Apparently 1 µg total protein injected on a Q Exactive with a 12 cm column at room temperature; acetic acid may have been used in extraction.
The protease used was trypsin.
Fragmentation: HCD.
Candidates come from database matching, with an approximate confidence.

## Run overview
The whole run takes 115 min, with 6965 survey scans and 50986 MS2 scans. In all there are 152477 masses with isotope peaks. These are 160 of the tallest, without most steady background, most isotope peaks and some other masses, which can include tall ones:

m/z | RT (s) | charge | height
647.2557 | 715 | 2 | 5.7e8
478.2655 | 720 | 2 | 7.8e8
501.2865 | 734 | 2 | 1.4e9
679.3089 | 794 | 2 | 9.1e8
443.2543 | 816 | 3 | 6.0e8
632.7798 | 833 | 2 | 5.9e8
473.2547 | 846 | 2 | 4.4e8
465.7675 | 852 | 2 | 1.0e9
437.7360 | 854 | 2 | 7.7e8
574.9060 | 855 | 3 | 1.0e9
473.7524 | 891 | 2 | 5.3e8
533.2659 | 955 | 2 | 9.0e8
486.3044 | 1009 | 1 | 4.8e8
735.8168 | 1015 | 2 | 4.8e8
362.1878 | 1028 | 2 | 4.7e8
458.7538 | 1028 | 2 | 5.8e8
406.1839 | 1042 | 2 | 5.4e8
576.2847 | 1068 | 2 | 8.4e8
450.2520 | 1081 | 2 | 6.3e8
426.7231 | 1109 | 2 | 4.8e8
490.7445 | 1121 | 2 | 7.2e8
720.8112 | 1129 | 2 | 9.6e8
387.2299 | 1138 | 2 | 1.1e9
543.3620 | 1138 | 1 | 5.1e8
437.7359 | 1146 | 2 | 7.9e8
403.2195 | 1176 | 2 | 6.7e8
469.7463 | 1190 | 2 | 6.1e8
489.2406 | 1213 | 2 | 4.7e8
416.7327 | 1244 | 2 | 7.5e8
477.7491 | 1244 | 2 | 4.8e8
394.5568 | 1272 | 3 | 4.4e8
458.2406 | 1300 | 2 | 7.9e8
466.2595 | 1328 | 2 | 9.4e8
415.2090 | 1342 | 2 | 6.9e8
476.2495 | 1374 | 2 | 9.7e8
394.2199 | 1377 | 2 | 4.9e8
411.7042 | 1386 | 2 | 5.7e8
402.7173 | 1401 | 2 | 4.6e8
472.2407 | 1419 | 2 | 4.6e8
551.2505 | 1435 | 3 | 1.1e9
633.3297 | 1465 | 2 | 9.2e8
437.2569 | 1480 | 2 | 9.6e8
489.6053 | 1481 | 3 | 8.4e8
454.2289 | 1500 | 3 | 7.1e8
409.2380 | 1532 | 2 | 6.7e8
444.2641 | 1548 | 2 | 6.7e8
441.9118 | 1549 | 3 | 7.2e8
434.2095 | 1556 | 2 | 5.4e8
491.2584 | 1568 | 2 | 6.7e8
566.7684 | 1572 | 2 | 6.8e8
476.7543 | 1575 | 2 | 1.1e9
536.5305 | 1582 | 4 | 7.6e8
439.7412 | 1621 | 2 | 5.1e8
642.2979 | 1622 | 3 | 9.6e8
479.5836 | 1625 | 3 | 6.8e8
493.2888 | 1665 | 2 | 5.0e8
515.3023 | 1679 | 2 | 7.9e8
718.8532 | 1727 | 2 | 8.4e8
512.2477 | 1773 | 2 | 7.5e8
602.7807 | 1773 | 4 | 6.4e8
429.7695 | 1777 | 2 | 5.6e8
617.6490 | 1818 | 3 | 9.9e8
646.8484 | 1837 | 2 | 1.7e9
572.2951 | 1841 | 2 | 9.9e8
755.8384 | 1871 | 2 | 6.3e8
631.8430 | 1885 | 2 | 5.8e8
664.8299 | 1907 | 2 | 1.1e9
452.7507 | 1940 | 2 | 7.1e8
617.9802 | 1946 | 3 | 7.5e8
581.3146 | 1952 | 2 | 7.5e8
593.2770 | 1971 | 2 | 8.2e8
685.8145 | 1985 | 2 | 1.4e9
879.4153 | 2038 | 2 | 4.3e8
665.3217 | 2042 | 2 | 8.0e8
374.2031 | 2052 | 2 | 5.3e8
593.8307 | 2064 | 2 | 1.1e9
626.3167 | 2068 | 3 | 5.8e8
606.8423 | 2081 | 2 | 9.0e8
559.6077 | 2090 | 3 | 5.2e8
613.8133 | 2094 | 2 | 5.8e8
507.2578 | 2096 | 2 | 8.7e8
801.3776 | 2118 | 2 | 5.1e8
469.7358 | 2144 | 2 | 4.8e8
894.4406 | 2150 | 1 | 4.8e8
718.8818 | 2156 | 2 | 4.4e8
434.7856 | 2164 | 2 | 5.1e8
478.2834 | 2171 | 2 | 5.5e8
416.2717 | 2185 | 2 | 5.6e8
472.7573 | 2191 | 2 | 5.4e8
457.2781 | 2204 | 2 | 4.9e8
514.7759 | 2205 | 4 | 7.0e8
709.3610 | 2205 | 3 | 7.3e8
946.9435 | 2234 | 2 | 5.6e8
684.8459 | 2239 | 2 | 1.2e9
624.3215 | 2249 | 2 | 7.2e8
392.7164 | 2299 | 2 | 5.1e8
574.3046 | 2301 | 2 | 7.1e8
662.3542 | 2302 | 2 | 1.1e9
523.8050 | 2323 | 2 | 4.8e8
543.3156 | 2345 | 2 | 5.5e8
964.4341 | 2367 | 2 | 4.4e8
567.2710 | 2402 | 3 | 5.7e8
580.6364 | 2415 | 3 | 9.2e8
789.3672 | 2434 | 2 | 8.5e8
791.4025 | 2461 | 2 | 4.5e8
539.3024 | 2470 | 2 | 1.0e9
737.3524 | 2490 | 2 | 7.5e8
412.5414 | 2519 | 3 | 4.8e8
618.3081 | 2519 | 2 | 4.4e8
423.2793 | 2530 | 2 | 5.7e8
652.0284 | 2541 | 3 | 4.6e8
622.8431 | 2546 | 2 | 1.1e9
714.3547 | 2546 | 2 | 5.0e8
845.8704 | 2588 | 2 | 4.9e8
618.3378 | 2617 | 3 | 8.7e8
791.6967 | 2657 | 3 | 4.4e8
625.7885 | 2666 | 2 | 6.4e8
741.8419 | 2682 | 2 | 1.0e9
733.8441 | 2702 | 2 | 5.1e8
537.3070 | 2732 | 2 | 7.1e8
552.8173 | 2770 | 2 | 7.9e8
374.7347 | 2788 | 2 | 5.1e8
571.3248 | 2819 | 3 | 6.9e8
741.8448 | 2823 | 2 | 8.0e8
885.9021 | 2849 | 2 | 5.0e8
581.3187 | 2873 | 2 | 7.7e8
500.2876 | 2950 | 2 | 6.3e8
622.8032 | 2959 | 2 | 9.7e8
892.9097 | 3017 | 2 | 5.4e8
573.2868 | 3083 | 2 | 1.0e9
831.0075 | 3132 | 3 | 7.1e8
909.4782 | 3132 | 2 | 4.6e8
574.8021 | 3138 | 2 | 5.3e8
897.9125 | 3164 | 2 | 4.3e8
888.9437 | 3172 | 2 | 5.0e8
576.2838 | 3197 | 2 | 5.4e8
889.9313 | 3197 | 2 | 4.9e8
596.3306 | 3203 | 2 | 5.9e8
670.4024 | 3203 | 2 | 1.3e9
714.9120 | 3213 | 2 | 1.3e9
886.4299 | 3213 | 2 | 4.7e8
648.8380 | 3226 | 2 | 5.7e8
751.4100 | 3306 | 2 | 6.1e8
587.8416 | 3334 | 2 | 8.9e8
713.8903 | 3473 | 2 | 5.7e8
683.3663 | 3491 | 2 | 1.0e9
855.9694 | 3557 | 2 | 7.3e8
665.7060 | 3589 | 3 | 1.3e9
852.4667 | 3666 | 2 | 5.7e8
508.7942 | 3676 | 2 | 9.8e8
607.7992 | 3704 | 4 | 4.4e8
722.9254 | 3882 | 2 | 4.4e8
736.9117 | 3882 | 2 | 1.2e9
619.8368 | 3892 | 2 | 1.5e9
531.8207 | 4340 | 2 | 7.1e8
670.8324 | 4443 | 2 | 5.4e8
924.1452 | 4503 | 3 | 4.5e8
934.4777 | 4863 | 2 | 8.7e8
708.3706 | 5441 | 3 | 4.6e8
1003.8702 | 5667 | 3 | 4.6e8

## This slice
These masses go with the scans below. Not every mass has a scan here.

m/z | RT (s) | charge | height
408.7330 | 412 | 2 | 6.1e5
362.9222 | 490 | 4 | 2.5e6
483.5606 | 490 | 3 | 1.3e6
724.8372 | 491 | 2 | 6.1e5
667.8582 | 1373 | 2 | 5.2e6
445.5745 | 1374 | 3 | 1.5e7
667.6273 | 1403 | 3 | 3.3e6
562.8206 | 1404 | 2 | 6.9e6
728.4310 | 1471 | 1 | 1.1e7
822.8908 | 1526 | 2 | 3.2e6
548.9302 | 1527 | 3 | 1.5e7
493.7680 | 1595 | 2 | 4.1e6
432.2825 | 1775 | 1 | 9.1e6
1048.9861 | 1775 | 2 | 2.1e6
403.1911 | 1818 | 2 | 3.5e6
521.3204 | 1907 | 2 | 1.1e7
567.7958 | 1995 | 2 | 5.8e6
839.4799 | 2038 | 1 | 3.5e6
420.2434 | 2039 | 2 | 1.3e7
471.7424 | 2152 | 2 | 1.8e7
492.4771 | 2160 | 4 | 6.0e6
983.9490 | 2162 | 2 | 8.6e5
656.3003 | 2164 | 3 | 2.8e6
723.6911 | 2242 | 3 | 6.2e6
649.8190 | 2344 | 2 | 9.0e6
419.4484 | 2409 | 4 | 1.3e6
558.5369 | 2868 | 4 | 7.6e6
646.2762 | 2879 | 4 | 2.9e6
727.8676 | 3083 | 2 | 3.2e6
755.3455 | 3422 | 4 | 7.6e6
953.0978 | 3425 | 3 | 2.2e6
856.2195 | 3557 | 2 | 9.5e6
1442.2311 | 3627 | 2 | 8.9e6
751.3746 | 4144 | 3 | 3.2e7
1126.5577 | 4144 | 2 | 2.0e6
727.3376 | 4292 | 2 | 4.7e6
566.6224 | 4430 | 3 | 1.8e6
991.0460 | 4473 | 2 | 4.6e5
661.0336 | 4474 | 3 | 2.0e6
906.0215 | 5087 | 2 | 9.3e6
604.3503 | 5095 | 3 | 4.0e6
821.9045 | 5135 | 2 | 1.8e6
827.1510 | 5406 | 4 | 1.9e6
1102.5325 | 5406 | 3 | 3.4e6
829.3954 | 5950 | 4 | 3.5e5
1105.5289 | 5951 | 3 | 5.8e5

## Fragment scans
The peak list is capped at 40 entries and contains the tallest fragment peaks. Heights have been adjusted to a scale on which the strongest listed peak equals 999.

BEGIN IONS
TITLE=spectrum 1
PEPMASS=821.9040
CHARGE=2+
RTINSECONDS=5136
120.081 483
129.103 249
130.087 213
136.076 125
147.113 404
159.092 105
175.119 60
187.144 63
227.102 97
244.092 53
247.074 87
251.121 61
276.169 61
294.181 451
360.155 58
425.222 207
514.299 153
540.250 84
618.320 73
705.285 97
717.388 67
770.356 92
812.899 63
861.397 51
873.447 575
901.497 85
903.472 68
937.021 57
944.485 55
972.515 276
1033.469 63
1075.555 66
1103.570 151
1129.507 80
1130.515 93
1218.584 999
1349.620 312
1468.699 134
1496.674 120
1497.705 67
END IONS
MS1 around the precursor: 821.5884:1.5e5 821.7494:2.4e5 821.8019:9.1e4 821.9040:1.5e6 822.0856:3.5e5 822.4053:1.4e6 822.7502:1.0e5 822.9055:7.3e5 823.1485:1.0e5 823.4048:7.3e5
Likeliest peptide: [+42.0106]-TTLRPFDVMDMFK
Probability correct: 99%
Peak identities:
mz,ion
1218.584,b10
873.447,b7
120.081,F immonium
294.181,y2
147.113,y1
1349.620,b11
972.515,b8
129.103,y1-H2O
130.087,y1-NH3
425.222,y3
514.299,b4
227.102,b2-H2O
1130.515,y9 isotope
770.356,y6
247.074,int(MD)
540.250,y4
1129.507,y9
812.899,precursor-H2O++
276.169,y2-H2O
360.155,int(PFD)

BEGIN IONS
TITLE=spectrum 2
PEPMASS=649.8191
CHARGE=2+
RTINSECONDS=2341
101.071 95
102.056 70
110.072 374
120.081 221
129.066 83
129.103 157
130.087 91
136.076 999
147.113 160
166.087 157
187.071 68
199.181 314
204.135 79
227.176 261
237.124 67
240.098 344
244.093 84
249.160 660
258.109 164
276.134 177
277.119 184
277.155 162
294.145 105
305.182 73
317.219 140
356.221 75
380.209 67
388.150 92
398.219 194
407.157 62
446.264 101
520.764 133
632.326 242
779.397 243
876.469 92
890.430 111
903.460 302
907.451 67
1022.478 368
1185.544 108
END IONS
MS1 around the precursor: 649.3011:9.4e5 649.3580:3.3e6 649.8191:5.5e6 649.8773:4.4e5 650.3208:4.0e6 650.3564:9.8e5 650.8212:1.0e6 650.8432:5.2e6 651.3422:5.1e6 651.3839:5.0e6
Likeliest peptide: IYDQFGEEGLK
Probability correct: 99%
Peak identities:
mz,ion
136.076,Y immonium
249.160,a2
1022.478,y9
779.397,y7
632.326,y6
120.081,F immonium
276.134,int(QF)
277.155,b2
147.113,y1
129.103,y1-H2O
317.219,y3
890.430,y8-NH3
1185.544,y10
446.264,y4
101.071,Q immonium
130.087,y1-NH3
244.093,int(DQ)
102.056,E immonium
187.071,int(GE)
907.451,y8
407.157,int(YDQ)

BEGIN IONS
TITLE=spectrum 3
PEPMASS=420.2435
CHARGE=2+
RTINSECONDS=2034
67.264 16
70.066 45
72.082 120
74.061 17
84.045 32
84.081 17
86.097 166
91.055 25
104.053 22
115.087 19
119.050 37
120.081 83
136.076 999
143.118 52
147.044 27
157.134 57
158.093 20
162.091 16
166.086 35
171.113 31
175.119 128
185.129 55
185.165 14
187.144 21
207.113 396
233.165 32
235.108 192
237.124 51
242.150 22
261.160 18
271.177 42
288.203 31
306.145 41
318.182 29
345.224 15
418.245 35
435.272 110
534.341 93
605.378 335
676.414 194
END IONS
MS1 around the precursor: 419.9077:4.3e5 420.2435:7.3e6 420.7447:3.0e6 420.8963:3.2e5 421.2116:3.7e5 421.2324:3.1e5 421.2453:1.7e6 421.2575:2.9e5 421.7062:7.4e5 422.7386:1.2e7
Likeliest peptide: YAAVFIR
Probability correct: 99%
Peak identities:
mz,ion
136.076,Y immonium
207.113,a2
605.378,y5
676.414,y6
235.108,b2
86.097,L/I immonium
175.119,y1
72.082,V immonium
435.272,y3
534.341,y4
120.081,F immonium
143.118,int(AV-CO)
271.177,y2-NH3
306.145,b3
418.245,y3-NH3
233.165,int(FI-CO)
288.203,y2
171.113,int(AV)
318.182,int(AVF)
242.150,int(AAV)
158.093,y1-NH3
261.160,int(FI)

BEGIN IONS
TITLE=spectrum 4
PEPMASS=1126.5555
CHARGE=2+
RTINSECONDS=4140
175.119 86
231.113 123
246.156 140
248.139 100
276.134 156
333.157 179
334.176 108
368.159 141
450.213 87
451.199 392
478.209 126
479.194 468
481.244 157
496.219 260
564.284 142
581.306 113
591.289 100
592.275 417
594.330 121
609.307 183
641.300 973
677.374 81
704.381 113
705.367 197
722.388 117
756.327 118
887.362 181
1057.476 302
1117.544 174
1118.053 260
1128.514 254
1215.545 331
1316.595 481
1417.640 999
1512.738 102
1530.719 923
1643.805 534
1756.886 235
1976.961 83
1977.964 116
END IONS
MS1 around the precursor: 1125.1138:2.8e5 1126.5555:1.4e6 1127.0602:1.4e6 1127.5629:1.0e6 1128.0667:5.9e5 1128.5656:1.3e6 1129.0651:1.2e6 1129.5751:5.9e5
Likeliest peptide: QFGYLILTTSAGIMDHEEAR
Probability correct: 99%
Peak identities:
mz,ion
1417.640,y13
641.300,y5
1530.719,y14
1643.805,y15
1316.595,y12
479.194,b4-NH3
592.275,b5-NH3
1215.545,y11
1057.476,y9
1118.053,precursor-H2O++ isotope
496.219,b4
1128.514,y10
1756.886,y16
705.367,b6-NH3
609.307,b5
887.362,y7
333.157,b3
1117.544,precursor-H2O++
481.244,int(FGYL)
276.134,b2
368.159,int(FGY)
246.156,y2
478.209,b4-H2O
756.327,y6
722.388,b6
1977.964,y18 isotope
704.381,b6-H2O
581.306,a5
334.176,int(GYL)
591.289,b5-H2O
248.139,a2
175.119,y1
1976.961,y18

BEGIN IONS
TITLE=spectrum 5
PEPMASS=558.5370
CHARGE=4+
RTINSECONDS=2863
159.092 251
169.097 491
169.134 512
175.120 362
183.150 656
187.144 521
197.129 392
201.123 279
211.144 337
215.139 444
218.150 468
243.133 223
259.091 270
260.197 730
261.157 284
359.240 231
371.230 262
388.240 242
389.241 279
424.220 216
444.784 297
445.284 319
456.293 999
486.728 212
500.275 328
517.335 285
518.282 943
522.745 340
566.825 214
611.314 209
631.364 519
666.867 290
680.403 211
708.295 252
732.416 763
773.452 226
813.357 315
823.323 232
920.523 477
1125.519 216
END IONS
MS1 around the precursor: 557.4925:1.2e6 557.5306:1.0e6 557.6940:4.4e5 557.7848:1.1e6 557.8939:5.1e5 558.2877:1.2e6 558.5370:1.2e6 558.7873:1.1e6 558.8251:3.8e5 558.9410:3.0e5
Likeliest peptide: unassigned

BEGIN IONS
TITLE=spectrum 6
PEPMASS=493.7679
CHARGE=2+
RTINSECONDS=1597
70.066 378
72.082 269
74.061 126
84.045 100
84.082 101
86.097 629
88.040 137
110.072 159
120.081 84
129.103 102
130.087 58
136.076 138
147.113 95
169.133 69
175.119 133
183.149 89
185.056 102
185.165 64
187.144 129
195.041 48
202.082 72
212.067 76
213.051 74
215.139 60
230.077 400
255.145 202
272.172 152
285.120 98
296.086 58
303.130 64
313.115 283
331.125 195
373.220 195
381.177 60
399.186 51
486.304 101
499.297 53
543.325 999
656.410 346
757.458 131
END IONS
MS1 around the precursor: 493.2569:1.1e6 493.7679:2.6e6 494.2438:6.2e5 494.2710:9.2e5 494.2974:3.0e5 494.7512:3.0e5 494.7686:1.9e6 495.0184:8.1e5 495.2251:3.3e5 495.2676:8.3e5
Likeliest peptide: DNTLGITPR
Probability correct: 99%
Peak identities:
mz,ion
543.325,y5
86.097,L/I immonium
230.077,b2
70.066,P immonium
656.410,y6
313.115,b3-H2O
255.145,y2-NH3
373.220,y3
331.125,b3
272.172,y2
88.040,a1
175.119,y1
757.458,y7
187.144,int(TL-CO)
74.061,T immonium
486.304,y4
212.067,b2-H2O
213.051,b2-NH3
202.082,a2
303.130,a3
215.139,int(TL)

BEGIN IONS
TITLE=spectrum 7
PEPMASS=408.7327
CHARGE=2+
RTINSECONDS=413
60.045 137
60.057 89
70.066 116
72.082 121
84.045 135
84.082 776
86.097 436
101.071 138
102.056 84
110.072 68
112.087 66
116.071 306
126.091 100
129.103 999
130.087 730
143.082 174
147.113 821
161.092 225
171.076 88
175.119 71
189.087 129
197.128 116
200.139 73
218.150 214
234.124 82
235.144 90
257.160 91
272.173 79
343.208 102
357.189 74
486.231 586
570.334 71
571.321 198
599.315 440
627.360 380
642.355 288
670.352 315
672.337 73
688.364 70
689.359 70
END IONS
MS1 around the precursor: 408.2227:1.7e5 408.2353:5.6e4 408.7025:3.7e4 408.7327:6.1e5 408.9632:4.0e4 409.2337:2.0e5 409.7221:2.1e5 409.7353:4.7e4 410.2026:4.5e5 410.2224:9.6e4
Likeliest peptide: REAELAK
Probability correct: 65%
Other contenders: other (confidence 35%)
Peak identities:
mz,ion
129.103,y1-H2O
147.113,y1
84.082,K-NH3 immonium
130.087,y1-NH3
486.231,b4
599.315,b5
86.097,L/I immonium
670.352,b6
642.355,a6
218.150,y2
571.321,a5
84.045,E-H2O immonium
102.056,E immonium
357.189,b3
200.139,y2-H2O
112.087,R-NH3 immonium

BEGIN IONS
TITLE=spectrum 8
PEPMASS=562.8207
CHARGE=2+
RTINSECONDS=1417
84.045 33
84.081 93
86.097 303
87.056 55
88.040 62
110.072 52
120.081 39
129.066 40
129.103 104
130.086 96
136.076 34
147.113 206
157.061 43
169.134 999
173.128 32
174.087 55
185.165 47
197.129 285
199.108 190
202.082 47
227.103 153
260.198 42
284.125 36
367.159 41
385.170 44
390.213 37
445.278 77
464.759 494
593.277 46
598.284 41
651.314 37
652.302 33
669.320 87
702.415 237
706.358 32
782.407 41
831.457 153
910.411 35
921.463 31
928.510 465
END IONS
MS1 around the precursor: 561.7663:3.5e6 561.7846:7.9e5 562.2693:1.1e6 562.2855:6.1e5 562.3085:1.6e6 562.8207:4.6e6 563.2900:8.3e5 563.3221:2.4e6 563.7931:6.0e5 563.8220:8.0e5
Likeliest peptide: PVPEGTVNAIK
Probability correct: 99%
Peak identities:
mz,ion
169.134,a2
464.759,y9++
928.510,y9
86.097,L/I immonium
197.129,b2
702.415,y7
147.113,y1
199.108,int(PE-CO)
831.457,y8
227.103,int(PE)
129.103,y1-H2O
130.086,y1-NH3
84.081,K-NH3 immonium
445.278,y4
87.056,N immonium
385.170,int(PEGT)
260.198,y2
598.284,int(PEGTVN)
284.125,int(PEG)
84.045,E-H2O immonium

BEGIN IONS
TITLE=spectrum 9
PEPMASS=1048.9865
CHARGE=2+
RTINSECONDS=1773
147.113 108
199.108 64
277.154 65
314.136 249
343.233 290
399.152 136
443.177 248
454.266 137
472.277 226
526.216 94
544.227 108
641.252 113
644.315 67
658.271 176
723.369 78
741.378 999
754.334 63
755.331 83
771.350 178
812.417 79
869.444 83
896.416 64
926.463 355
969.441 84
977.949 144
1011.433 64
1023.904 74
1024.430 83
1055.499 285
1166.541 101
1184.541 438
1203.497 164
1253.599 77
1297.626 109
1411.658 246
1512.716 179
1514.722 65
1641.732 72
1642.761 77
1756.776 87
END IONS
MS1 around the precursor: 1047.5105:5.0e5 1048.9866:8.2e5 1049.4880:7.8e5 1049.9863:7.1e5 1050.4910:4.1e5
Likeliest peptide: AAPTDETNIEEGGAPGDEPVK
Probability correct: 99%
Peak identities:
mz,ion
741.378,y7
1184.541,y12
926.463,y10
343.233,y3
1055.499,y11
314.136,int(PTD)
443.177,int(PTDE)
1411.658,y14
472.277,y4
1512.716,y15
658.271,int(PTDETN)
977.949,y19++
454.266,y4-H2O
399.152,int(PGDE)
1297.626,y13
544.227,int(PTDET)
147.113,y1
1166.541,y12-H2O
1756.776,y17
969.441,y19-NH3++
869.444,y9
812.417,y8
723.369,y7-H2O
1641.732,y16
644.315,y6
199.108,int(PT)

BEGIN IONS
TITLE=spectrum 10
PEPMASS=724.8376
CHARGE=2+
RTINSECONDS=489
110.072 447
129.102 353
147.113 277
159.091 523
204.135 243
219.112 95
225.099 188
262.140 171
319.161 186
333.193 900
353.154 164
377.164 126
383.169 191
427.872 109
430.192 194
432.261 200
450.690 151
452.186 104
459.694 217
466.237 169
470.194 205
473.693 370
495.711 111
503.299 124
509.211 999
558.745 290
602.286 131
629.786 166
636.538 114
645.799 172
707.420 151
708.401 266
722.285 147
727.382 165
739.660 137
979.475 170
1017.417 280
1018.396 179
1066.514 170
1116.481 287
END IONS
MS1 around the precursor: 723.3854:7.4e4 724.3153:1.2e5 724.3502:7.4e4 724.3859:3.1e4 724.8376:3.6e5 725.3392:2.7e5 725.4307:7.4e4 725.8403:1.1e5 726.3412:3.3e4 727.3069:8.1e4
Likeliest peptide: ASSHSHDSHAVWK
Probability correct: 99%
Peak identities:
mz,ion
509.211,b10++
333.193,y2
159.091,W immonium
110.072,H immonium
473.693,b9++
129.102,y1-H2O
558.745,b11++
1116.481,b11
1017.417,b10
147.113,y1
470.194,b5
432.261,y3
383.169,b4
225.099,int(SH)
645.799,y11++
979.475,y8
1066.514,y9
727.382,y6
722.285,b7
602.286,y10++
503.299,y4
452.186,b5-H2O

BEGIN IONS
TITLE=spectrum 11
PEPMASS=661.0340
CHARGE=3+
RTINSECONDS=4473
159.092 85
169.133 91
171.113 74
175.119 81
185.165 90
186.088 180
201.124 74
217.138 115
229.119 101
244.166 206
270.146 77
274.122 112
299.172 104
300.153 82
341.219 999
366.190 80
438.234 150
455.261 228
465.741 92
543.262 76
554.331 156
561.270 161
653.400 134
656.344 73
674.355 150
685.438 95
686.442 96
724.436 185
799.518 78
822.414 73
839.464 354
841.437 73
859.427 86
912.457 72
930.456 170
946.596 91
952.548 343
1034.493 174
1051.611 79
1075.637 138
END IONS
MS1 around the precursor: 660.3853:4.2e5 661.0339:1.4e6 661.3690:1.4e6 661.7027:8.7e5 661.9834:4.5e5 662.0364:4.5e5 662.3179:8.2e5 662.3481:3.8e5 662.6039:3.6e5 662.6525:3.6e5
Likeliest peptide: LC[+57.0215]STVLGQAVIDAVVNPPK
Probability correct: 99%
Peak identities:
mz,ion
341.219,y3
839.464,y8
952.548,y9
455.261,y4
244.166,y2
724.436,y7
186.088,int(GQ)
561.270,b5
554.331,y5
438.234,y4-NH3
674.355,b6
653.400,y6
274.122,b2
299.172,int(LGQ)
229.119,int(ID)
859.427,b8
300.153,int(IDA)
1051.611,y10
543.262,b5-H2O
201.124,int(TV)
171.113,y3++
656.344,b6-H2O
912.457,b9-H2O

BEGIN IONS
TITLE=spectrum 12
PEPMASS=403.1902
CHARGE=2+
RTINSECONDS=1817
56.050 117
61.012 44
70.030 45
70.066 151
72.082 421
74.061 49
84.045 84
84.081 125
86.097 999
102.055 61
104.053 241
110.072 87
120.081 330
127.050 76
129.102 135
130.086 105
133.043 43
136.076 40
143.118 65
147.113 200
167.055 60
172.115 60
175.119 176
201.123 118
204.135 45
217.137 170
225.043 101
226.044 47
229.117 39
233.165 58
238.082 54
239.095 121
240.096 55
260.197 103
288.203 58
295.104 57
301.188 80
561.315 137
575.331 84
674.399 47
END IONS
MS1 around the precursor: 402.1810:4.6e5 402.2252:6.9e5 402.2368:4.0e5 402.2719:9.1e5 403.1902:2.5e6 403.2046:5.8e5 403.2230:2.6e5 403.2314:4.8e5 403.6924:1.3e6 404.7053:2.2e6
Likeliest peptide: unidentified

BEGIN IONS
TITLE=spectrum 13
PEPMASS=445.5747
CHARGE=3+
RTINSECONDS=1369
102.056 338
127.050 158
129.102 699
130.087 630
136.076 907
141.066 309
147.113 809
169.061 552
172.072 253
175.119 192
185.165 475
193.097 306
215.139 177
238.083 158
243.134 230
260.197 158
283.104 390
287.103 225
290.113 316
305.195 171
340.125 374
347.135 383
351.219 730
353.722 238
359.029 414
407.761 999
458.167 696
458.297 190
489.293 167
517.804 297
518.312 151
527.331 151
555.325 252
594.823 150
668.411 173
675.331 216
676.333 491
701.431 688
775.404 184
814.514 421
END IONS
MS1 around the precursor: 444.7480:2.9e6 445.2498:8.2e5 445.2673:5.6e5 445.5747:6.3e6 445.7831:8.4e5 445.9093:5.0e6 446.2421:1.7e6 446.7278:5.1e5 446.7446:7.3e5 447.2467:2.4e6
Likeliest peptide: EGNGYISRPTLK
Probability correct: 99%
Peak identities:
mz,ion
407.761,y7++
136.076,Y immonium
147.113,y1
351.219,y6++
129.102,y1-H2O
701.431,y6
130.087,y1-NH3
169.061,b2-H2O
814.514,y7
283.104,b3-H2O
340.125,b4-H2O
102.056,a1
517.804,y9++
172.072,int(GN)
458.297,y4
215.139,int(TL)
489.293,y8++
260.197,y2
594.823,y11-NH3++

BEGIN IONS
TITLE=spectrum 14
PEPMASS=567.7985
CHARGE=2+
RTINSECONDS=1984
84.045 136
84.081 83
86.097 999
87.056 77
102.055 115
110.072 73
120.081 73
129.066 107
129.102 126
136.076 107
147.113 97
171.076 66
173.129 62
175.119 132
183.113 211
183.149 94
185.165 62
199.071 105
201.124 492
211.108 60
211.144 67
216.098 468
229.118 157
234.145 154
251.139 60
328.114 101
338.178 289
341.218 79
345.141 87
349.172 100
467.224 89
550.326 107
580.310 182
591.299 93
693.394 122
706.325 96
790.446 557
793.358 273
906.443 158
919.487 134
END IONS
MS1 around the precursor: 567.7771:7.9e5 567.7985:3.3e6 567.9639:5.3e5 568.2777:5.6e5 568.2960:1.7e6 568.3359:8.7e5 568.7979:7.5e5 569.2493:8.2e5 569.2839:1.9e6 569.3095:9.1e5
Likeliest peptide: TNEPILEYR
Probability correct: 90%
Peak identities:
mz,ion
86.097,L/I immonium
790.446,y6
216.098,b2
580.310,y4
84.045,E-H2O immonium
919.487,y7
175.119,y1
693.394,y5
102.055,E immonium
136.076,Y immonium
199.071,b2-NH3
328.114,b3-NH3
183.149,int(PI-CO)
467.224,y3
345.141,b3
87.056,N immonium
211.144,int(PI)

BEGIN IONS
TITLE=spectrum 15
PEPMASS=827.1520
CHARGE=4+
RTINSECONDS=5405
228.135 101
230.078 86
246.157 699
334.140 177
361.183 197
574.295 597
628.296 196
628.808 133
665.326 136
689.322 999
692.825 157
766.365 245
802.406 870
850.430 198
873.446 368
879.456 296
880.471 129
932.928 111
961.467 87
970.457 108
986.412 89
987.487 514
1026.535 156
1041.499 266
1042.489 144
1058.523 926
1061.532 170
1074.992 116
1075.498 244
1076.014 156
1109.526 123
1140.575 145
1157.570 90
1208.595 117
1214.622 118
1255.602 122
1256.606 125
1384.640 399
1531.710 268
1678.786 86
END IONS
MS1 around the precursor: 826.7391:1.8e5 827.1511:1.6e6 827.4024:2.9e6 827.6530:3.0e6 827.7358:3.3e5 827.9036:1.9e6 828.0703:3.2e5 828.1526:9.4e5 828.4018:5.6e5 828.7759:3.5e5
Likeliest peptide: VGLETEHIFNDEFFGELNGVANALDNVDAR
Probability correct: 99%
Peak identities:
mz,ion
689.322,y6
1058.523,y10
802.406,y7
246.157,y2
574.295,y5
987.487,y9
1384.640,b12
873.446,y8
879.456,b8
1531.710,b13
1041.499,y10-NH3
766.365,b7
1075.498,b19++ isotope
361.183,y3
628.296,b11++
334.140,int(FGE)
692.825,b12++
1026.535,b9
1140.575,b10
1256.606,b11 isotope
1255.602,b11
1214.622,y12
1074.992,b19++
932.928,b16++
970.457,y9-NH3
228.135,int(LN)
1157.570,y11
961.467,y18++
1678.786,b14
230.078,int(ND)
Looks chimeric with: GELDHLPEVAFYMQGGIDDVFK/3 at m/z 827.40, with b6 665.326, y8 850.430, b10 1061.532, y10 1109.526, b11 1208.595

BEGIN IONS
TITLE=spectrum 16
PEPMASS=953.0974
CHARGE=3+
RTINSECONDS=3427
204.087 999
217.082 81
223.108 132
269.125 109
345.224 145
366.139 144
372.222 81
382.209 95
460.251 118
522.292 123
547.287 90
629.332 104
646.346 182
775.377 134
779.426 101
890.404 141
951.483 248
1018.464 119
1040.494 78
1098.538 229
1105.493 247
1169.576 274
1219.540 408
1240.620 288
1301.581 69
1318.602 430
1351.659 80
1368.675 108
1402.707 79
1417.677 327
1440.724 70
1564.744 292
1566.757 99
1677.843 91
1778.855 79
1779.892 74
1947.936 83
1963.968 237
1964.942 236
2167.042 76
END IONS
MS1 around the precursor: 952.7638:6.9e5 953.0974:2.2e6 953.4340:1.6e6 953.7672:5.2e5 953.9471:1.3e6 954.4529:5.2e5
Likeliest peptide: N[+892.3172]ATLFVVNSQDEWDAVR at M+1
Probability correct: 90%
Peak identities:
mz,ion
204.087,ox HexNAc
1219.540,y10
1417.677,y12
1564.744,y13
1105.493,y9
1963.968,Y0
345.224,y3
366.139,ox HexHexNAc
890.404,y7
775.377,y6
1018.464,y8
460.251,y4
269.125,b3-H2O
629.332,b6-NH3
382.209,b4-H2O
1677.843,y14
547.287,b5
1778.855,y15
2167.042,Y1

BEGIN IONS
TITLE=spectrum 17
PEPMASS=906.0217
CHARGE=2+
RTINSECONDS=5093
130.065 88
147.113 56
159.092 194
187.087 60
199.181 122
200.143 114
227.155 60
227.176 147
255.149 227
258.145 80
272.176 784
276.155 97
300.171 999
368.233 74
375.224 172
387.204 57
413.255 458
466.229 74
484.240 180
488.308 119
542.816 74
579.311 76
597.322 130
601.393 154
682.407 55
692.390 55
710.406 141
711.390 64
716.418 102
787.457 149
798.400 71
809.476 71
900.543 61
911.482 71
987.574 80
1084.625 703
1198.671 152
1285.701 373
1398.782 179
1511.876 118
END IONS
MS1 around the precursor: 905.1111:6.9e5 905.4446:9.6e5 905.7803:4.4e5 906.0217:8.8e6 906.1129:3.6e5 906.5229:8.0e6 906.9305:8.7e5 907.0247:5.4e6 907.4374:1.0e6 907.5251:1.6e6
Likeliest peptide: WLLLSNPSLADLIVEK
Probability correct: 99%
Peak identities:
mz,ion
300.171,b2
272.176,a2
1084.625,y10
413.255,b3
1285.701,y12
159.092,W immonium
484.240,int(PSLAD)
1398.782,y13
375.224,y3
601.393,y5
1198.671,y11
787.457,y7
227.176,int(LL)
597.322,int(PSLADL)
199.181,int(LL-CO)
488.308,y4
1511.876,y14
716.418,y6
276.155,y2
258.145,y2-H2O
987.574,y9
542.816,y10++
900.543,y8
147.113,y1

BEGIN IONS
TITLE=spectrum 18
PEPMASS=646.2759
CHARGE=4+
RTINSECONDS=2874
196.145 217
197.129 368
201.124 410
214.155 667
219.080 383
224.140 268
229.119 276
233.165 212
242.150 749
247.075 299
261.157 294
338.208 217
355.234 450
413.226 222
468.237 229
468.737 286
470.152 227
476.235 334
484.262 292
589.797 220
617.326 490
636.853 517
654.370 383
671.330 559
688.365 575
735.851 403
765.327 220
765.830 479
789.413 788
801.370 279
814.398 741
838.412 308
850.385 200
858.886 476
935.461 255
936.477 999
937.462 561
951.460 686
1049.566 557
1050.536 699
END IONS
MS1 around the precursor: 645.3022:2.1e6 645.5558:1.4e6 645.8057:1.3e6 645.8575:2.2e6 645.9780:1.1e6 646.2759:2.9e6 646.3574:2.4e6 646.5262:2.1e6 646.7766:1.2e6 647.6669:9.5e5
Likeliest peptide: ESSSDLDMDMEYNIHC[+57.0215]GIAHTR at M+1
Probability correct: 90%
Peak identities:
mz,ion
242.150,int(GIA)
814.398,y7
951.460,y8
671.330,y11++
858.886,y14++
735.851,y12++
654.370,y6
476.235,y8++
484.262,y4
801.370,y13++
413.226,y3
589.797,y10++

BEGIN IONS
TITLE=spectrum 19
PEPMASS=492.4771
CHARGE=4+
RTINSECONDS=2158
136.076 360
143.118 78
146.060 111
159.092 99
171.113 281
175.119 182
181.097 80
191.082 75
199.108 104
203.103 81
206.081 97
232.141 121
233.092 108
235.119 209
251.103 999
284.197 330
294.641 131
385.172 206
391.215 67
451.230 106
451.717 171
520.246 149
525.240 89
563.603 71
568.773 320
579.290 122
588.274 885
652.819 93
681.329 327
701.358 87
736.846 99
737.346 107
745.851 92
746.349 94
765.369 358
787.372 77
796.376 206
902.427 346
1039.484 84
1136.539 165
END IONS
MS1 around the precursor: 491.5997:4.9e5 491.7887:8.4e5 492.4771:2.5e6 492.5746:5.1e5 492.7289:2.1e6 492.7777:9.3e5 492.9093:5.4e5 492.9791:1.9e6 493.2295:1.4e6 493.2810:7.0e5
Likeliest peptide: DYPTEGPAPHHWQFER
Probability correct: 99%
Peak identities:
mz,ion
251.103,a2
136.076,Y immonium
765.369,y5
902.427,y6
681.329,y11++
568.773,y8++
171.113,int(PT-CO)
235.119,int(PH)
796.376,y13++
385.172,int(PTEG)
175.119,y1
451.717,y6++
1136.539,y8
520.246,y7++
579.290,y4
737.346,y12-H2O++ isotope
451.230,y3
199.108,int(PT)
736.846,y12-H2O++
159.092,W immonium
746.349,y12++ isotope
652.819,y10++
745.851,y12++
1039.484,y7
181.097,int(PT-H2O)
787.372,y13-H2O++
563.603,y14+++

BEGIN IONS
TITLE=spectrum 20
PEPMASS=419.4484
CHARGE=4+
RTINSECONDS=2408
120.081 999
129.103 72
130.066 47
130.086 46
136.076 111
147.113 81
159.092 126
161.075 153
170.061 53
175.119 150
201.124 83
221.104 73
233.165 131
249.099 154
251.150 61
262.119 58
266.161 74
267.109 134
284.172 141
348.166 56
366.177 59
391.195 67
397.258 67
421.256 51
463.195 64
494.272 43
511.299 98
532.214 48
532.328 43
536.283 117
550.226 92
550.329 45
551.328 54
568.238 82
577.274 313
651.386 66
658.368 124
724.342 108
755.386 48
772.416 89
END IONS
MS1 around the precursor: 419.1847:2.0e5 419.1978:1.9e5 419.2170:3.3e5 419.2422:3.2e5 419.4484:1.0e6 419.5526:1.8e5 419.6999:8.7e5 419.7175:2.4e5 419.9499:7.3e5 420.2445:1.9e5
Likeliest peptide: GMEHVDSFNFNLHK
Probability correct: 90%
Peak identities:
mz,ion
120.081,F immonium
249.099,int(EH-H2O)
161.075,a2
284.172,y2
267.109,int(EH)
658.368,y5
511.299,y4
772.416,y6
147.113,y1
266.161,y2-H2O
129.103,y1-H2O
397.258,y3
251.150,int(LH)
366.177,int(EHV)
262.119,int(FN)
348.166,int(EHV-H2O)
755.386,y6-NH3
130.086,y1-NH3
494.272,y4-NH3

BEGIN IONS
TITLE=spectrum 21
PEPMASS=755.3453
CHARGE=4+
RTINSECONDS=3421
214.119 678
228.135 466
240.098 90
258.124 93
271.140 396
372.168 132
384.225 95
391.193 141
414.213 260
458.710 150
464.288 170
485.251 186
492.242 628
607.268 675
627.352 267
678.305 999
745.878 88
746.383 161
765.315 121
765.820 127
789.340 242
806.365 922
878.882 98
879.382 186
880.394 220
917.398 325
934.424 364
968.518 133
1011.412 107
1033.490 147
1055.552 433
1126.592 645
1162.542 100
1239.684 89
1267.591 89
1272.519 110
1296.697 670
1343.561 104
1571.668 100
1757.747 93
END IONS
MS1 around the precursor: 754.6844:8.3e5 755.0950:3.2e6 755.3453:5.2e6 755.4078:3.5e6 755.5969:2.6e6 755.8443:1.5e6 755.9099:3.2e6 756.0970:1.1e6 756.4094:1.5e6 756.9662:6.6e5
Likeliest peptide: NIWANFTEEQHQEEVEVQQADTSER at M+1
Probability correct: 85%
Other contenders: other (confidence 15%)
Peak identities:
mz,ion
678.305,y6
806.365,y7
607.268,y5
492.242,y4
228.135,b2
934.424,y8
917.398,y8-NH3
414.213,b3
789.340,y7-NH3
485.251,b4
879.382,b14++ isotope
458.710,y8-H2O++
1033.490,y9
391.193,y3
372.168,int(WAN)
1162.542,y10
878.882,b14++
258.124,int(WA)

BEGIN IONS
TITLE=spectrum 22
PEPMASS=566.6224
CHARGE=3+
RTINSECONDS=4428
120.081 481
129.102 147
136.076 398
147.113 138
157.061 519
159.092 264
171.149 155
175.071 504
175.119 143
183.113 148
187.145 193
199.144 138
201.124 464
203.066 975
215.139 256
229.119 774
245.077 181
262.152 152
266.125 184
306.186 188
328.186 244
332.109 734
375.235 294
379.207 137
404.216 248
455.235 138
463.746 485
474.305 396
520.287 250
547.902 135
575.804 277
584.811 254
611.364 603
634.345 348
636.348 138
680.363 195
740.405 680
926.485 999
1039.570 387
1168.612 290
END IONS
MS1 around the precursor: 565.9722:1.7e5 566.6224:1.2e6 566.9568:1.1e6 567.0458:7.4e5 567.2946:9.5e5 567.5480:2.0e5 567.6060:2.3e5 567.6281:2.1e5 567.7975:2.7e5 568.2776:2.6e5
Likeliest peptide: SDEVVEIWEHVISR
Probability correct: 99%
Peak identities:
mz,ion
926.485,y7
203.066,b2
229.119,int(EV)
332.109,b3
740.405,y6
611.364,y5
175.071,a2
463.746,y7++
201.124,int(IS)
474.305,y4
1039.570,y8
634.345,y10++
375.235,y3
1168.612,y9
575.804,y9-H2O++
159.092,W immonium
584.811,y9++
520.287,y8++
328.186,int(EVV)
306.186,y5++
245.077,int(DE)
171.149,int(VV-CO)
262.152,y2
183.113,int(IS-H2O)
175.119,y1
455.235,y7-NH3++
199.144,int(VV)

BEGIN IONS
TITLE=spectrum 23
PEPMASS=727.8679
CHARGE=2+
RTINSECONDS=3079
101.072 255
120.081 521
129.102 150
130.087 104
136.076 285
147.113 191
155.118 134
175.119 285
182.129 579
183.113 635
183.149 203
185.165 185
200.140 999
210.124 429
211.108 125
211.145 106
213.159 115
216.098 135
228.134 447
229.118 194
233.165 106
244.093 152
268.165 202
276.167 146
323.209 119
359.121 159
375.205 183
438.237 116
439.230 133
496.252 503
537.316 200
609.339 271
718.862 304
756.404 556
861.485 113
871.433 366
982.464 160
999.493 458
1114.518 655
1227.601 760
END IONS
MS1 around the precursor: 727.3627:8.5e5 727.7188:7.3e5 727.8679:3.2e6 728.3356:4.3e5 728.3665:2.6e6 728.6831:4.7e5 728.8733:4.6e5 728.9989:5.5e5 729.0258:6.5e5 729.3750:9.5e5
Likeliest peptide: QVIDQDFLGYTR
Probability correct: 99%
Peak identities:
mz,ion
200.140,a2
1227.601,y10
1114.518,y9
756.404,y6
120.081,F immonium
496.252,y4
999.493,y8
228.134,b2
210.124,b2-H2O
871.433,y7
718.862,precursor-H2O++
175.119,y1
136.076,Y immonium
609.339,y5
101.072,a1
229.118,int(ID)
185.165,int(VI-CO)
982.464,y8-NH3
359.121,int(DQD)
244.093,int(DQ)
276.167,y2
216.098,int(DQ-CO)
439.230,y3
211.108,b2-NH3
323.209,b3-H2O
438.237,b4-H2O
213.159,int(VI)

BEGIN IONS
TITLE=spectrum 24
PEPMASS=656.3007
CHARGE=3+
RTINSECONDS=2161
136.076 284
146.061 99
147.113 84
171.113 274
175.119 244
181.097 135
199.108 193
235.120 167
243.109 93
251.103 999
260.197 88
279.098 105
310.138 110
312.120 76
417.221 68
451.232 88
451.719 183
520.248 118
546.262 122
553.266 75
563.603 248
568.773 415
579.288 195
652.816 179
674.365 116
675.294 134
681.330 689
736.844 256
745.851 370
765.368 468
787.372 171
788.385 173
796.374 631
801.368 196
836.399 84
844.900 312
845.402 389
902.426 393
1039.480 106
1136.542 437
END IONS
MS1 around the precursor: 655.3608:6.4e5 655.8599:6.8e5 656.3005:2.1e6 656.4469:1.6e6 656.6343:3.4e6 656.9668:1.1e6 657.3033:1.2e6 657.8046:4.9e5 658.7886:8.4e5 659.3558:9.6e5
Same neutral mass as scan 19, at another charge and at about the same time. The peaks in common include scan 19's y7++, y8, y8++, y10++, y11++, y12++, y13++ and y14+++.
Likeliest peptide: DYPTEGPAPHHWQFER
Probability correct: 99%
Peak identities:
mz,ion
251.103,a2
681.330,y11++
796.374,y13++
765.368,y5
1136.542,y8
568.773,y8++
902.426,y6
845.402,y14++ isotope
745.851,y12++
844.900,y14++
136.076,Y immonium
171.113,int(PT-CO)
736.844,y12-H2O++
563.603,y14+++
175.119,y1
579.288,y4
199.108,int(PT)
451.719,y6++
652.816,y10++
787.372,y13-H2O++
235.120,int(PH)
181.097,int(PT-H2O)
520.248,y7++
1039.480,y7
279.098,b2
451.232,y3
553.266,int(PTEGPA)

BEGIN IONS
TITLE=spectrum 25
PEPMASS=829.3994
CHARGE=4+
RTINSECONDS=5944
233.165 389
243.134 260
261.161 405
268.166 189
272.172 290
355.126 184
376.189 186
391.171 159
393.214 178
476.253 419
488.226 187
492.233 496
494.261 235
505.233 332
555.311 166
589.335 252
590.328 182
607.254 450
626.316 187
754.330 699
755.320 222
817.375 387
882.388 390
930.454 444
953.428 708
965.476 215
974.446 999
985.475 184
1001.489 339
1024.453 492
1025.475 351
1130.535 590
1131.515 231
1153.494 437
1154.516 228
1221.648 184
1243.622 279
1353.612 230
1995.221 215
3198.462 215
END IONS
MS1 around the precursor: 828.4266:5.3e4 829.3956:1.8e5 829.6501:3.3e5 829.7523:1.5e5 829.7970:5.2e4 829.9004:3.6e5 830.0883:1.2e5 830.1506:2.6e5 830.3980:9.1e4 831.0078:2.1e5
Likeliest peptide: FLEDPSQLAEIQQDFLSSLEAAQFDTDEK
Probability correct: 99%
Peak identities:
mz,ion
953.428,y8
754.330,y6
1130.535,b10
492.233,y4
1024.453,y9
607.254,y5
930.454,b8
1153.494,y10
261.161,b2
882.388,y7
233.165,a2
817.375,b7
1001.489,b9
505.233,b4
1243.622,b11
243.134,int(LE)
1353.612,y12
626.316,int(PSQLAE)
376.189,int(DFL)

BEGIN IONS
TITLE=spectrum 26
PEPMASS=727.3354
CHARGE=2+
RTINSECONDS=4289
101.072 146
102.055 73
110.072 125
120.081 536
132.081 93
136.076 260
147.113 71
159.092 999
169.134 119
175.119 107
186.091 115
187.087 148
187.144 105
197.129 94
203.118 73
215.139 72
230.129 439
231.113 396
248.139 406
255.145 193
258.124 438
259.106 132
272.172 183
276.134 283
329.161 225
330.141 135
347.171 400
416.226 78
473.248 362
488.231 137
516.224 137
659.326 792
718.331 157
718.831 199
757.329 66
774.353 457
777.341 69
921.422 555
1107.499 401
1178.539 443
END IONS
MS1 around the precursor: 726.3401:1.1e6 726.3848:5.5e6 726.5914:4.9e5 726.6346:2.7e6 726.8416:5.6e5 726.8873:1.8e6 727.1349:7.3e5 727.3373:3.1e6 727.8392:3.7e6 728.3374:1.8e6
Likeliest peptide: QFAWFDWGGSPR
Probability correct: 99%
Peak identities:
mz,ion
159.092,W immonium
659.326,y6
921.422,y8
120.081,F immonium
774.353,y7
1178.539,y10
258.124,b2-H2O
248.139,a2
1107.499,y9
347.171,b3
473.248,y5
276.134,b2
329.161,b3-H2O
718.831,precursor-H2O++ isotope
255.145,y2-NH3
272.172,y2
718.331,precursor-H2O++
101.072,a1
516.224,b4-NH3
330.141,b3-NH3
259.106,b2-NH3
175.119,y1
416.226,y4
777.341,b6-H2O
757.329,y7-NH3

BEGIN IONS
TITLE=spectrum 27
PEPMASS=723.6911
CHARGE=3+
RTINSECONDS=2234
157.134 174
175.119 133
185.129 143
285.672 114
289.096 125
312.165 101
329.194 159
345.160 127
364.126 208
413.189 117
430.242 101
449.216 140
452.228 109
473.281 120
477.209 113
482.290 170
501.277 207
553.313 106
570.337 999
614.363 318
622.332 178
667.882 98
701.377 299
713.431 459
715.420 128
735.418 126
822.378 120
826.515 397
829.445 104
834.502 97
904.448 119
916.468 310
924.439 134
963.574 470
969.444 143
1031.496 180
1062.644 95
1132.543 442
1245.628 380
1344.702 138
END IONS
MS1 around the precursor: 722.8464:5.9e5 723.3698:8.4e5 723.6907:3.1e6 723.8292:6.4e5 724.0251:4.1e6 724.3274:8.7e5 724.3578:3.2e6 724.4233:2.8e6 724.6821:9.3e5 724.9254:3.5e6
Likeliest peptide: LAC[+57.0215]QGASHVITDSQMPQGLR
Probability correct: 99%
Peak identities:
mz,ion
570.337,y5
1132.543,y10
1245.628,y11
916.468,y8
701.377,y6
1031.496,y9
157.134,a2
185.129,b2
1344.702,y12
924.439,b9
175.119,y1
345.160,b3
289.096,int(C[+57.0215]Q)
473.281,y4
904.448,y17-NH3++
413.189,b8++
285.672,y5++
553.313,y5-NH3
829.445,y7

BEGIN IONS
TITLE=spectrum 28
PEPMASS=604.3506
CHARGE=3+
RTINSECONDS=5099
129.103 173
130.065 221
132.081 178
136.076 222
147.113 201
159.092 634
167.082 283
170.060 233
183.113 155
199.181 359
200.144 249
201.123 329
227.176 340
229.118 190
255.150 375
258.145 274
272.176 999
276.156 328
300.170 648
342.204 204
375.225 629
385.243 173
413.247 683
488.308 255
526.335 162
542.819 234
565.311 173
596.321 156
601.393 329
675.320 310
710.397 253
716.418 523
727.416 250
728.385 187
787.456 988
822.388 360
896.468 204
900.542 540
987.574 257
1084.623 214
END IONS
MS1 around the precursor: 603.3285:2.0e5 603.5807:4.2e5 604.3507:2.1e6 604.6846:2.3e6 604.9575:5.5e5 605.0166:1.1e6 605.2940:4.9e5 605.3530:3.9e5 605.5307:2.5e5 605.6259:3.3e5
Same neutral mass as scan 17, at another charge and at about the same time. The peaks in common include scan 17's y4, y5, y6, y7, y8, y9, y10 and y10++.
Likeliest peptide: WLLLSNPSLADLIVEK
Probability correct: 99%
Peak identities:
mz,ion
272.176,a2
787.456,y7
300.170,b2
159.092,W immonium
375.225,y3
900.542,y8
716.418,y6
199.181,int(LL-CO)
227.176,int(LL)
201.123,int(LS)
601.393,y5
276.156,y2
258.145,y2-H2O
987.574,y9
488.308,y4
727.416,b6
542.819,y10++
1084.623,y10
342.204,int(DLI)
147.113,y1
229.118,int(DL)
129.103,y1-H2O
526.335,b4
183.113,int(LS-H2O)

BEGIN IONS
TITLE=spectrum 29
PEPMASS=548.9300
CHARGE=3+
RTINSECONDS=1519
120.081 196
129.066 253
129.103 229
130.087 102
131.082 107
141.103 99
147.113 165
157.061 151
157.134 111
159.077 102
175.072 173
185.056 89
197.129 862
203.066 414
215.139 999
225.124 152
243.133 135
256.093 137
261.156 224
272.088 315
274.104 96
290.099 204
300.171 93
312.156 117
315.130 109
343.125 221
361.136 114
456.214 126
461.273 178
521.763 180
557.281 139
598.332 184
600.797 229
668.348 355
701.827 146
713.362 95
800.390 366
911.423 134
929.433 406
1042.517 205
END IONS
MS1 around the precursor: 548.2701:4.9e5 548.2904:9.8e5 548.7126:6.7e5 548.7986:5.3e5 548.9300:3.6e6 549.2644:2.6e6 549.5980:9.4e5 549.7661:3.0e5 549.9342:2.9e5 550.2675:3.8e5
Likeliest peptide: EISDSALESDHSINK
Probability correct: 99%
Peak identities:
mz,ion
215.139,a2
203.066,int(SD)
929.433,y8
800.390,y7
272.088,int(SDS-H2O)
600.797,y11++
129.103,y1-H2O
261.156,y2
1042.517,y9
290.099,int(SDS)
598.332,y5
521.763,y9++
461.273,y4
175.072,int(SD-CO)
147.113,y1
225.124,b2-H2O
701.827,y13++
557.281,y10++
256.093,int(DSA-H2O)
243.133,b2
911.423,y8-H2O
456.214,y8-H2O++
312.156,b3-H2O
361.136,int(SDSA)
131.082,y2++
159.077,int(SA)
130.087,y1-NH3
274.104,int(DSA)
713.362,y6
185.056,int(SD-H2O)

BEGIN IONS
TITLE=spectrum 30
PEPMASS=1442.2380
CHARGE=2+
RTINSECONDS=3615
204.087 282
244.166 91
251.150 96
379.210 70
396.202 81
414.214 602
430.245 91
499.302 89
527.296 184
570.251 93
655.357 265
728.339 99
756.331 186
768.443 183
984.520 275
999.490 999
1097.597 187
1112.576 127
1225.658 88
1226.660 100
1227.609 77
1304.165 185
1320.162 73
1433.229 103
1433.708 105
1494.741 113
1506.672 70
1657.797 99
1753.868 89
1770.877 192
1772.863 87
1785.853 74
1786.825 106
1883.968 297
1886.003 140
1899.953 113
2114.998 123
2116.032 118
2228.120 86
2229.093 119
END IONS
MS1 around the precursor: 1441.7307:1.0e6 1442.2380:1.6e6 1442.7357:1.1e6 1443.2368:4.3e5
Likeliest peptide: no confident match
A peptide near this m/z would explain some peaks: YIHLQLTDIQYSASHIPQSEQWPK/2 at m/z 1441.73, with y2 244.166, b3 414.214, y3 430.245, b4 527.296, b5 655.357, b6 768.443, b8 984.520, y8 999.490, b9 1097.597, y9 1112.576, b10 1225.658, y13 1494.741, y14 1657.797, b15 1770.877, y15 1785.853, b16 1883.968

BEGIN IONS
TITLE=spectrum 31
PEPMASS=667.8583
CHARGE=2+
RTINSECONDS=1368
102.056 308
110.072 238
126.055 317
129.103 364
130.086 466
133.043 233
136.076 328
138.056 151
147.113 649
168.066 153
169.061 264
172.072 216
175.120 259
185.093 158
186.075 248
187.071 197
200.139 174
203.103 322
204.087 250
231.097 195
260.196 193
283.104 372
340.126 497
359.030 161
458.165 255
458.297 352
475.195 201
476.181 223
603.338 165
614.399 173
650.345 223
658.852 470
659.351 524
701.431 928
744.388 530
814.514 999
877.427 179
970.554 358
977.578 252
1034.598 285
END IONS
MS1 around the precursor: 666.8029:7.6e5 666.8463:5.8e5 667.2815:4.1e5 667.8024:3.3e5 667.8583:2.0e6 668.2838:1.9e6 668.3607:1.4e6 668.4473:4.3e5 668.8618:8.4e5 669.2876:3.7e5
Same neutral mass as scan 13, at another charge and at about the same time. Shared peaks include that scan's y1, y2, y4, y6 and y7.
Likeliest peptide: EGNGYISRPTLK
Probability correct: 99%
Peak identities:
mz,ion
814.514,y7
701.431,y6
147.113,y1
659.351,precursor-H2O++ isotope
340.126,b4-H2O
658.852,precursor-H2O++
130.086,y1-NH3
283.104,b3-H2O
129.103,y1-H2O
458.297,y4
136.076,Y immonium
102.056,a1
1034.598,y9
169.061,b2-H2O
977.578,y8
172.072,int(GN)
187.071,b2
260.196,y2
614.399,y5
603.338,y11++

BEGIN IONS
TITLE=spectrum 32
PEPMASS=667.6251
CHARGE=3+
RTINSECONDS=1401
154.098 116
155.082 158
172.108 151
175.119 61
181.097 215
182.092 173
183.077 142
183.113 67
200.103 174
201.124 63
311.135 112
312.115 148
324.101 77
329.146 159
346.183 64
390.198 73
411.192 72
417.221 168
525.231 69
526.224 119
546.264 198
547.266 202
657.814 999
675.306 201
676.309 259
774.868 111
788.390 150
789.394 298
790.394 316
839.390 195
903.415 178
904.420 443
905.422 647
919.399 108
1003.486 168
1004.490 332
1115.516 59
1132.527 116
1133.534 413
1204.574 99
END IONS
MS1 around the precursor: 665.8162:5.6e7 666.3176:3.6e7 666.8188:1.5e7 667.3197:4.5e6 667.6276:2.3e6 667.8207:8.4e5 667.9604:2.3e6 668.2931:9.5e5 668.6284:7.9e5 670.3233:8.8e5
Likeliest peptide: YC[+57.0215]EC[+57.0215]NRPGMSTAALNEK
Probability correct: 90%
Peak identities:
mz,ion
839.390,y15++
1003.486,y10-H2O
417.221,y8++
774.868,y14++
919.399,y16++
324.101,b2
390.198,y3

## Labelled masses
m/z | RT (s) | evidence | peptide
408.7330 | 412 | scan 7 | REAELAK (uncertain)
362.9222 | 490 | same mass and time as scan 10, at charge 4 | ASSHSHDSHAVWK
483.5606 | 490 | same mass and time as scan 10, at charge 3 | ASSHSHDSHAVWK
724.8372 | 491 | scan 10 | ASSHSHDSHAVWK
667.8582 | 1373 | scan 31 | EGNGYISRPTLK
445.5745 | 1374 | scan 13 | EGNGYISRPTLK
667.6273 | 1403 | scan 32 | YC[+57.0215]EC[+57.0215]NRPGMSTAALNEK
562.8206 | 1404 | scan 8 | PVPEGTVNAIK
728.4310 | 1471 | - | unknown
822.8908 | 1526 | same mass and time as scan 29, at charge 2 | EISDSALESDHSINK
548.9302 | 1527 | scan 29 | EISDSALESDHSINK
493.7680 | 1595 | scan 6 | DNTLGITPR
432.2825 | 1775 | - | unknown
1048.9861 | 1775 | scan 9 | AAPTDETNIEEGGAPGDEPVK
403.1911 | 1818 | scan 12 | unknown
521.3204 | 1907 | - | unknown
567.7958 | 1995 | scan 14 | TNEPILEYR
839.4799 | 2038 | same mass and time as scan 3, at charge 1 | YAAVFIR
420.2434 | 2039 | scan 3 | YAAVFIR
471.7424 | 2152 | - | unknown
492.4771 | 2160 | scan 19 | DYPTEGPAPHHWQFER
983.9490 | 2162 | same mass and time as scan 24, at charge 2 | DYPTEGPAPHHWQFER
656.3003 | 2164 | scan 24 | DYPTEGPAPHHWQFER
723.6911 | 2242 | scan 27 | LAC[+57.0215]QGASHVITDSQMPQGLR
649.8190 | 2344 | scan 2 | IYDQFGEEGLK
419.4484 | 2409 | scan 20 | GMEHVDSFNFNLHK
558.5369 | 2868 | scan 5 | unknown
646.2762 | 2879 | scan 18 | ESSSDLDMDMEYNIHC[+57.0215]GIAHTR at M+1
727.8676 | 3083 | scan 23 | QVIDQDFLGYTR
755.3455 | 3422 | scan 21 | NIWANFTEEQHQEEVEVQQADTSER at M+1
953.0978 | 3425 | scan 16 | N[+892.3172]ATLFVVNSQDEWDAVR at M+1
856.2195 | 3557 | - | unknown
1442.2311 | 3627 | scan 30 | unknown
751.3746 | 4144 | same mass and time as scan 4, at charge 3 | QFGYLILTTSAGIMDHEEAR
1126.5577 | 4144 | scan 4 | QFGYLILTTSAGIMDHEEAR
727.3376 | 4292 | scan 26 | QFAWFDWGGSPR
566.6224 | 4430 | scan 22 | SDEVVEIWEHVISR
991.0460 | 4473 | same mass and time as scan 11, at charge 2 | LC[+57.0215]STVLGQAVIDAVVNPPK
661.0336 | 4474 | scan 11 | LC[+57.0215]STVLGQAVIDAVVNPPK
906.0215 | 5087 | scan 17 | WLLLSNPSLADLIVEK
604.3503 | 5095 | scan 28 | WLLLSNPSLADLIVEK
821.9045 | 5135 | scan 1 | [+42.0106]-TTLRPFDVMDMFK
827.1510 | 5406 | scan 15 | VGLETEHIFNDEFFGELNGVANALDNVDAR
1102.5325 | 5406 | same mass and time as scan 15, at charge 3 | VGLETEHIFNDEFFGELNGVANALDNVDAR
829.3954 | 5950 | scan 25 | FLEDPSQLAEIQQDFLSSLEAAQFDTDEK
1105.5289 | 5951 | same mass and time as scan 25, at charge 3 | FLEDPSQLAEIQQDFLSSLEAAQFDTDEK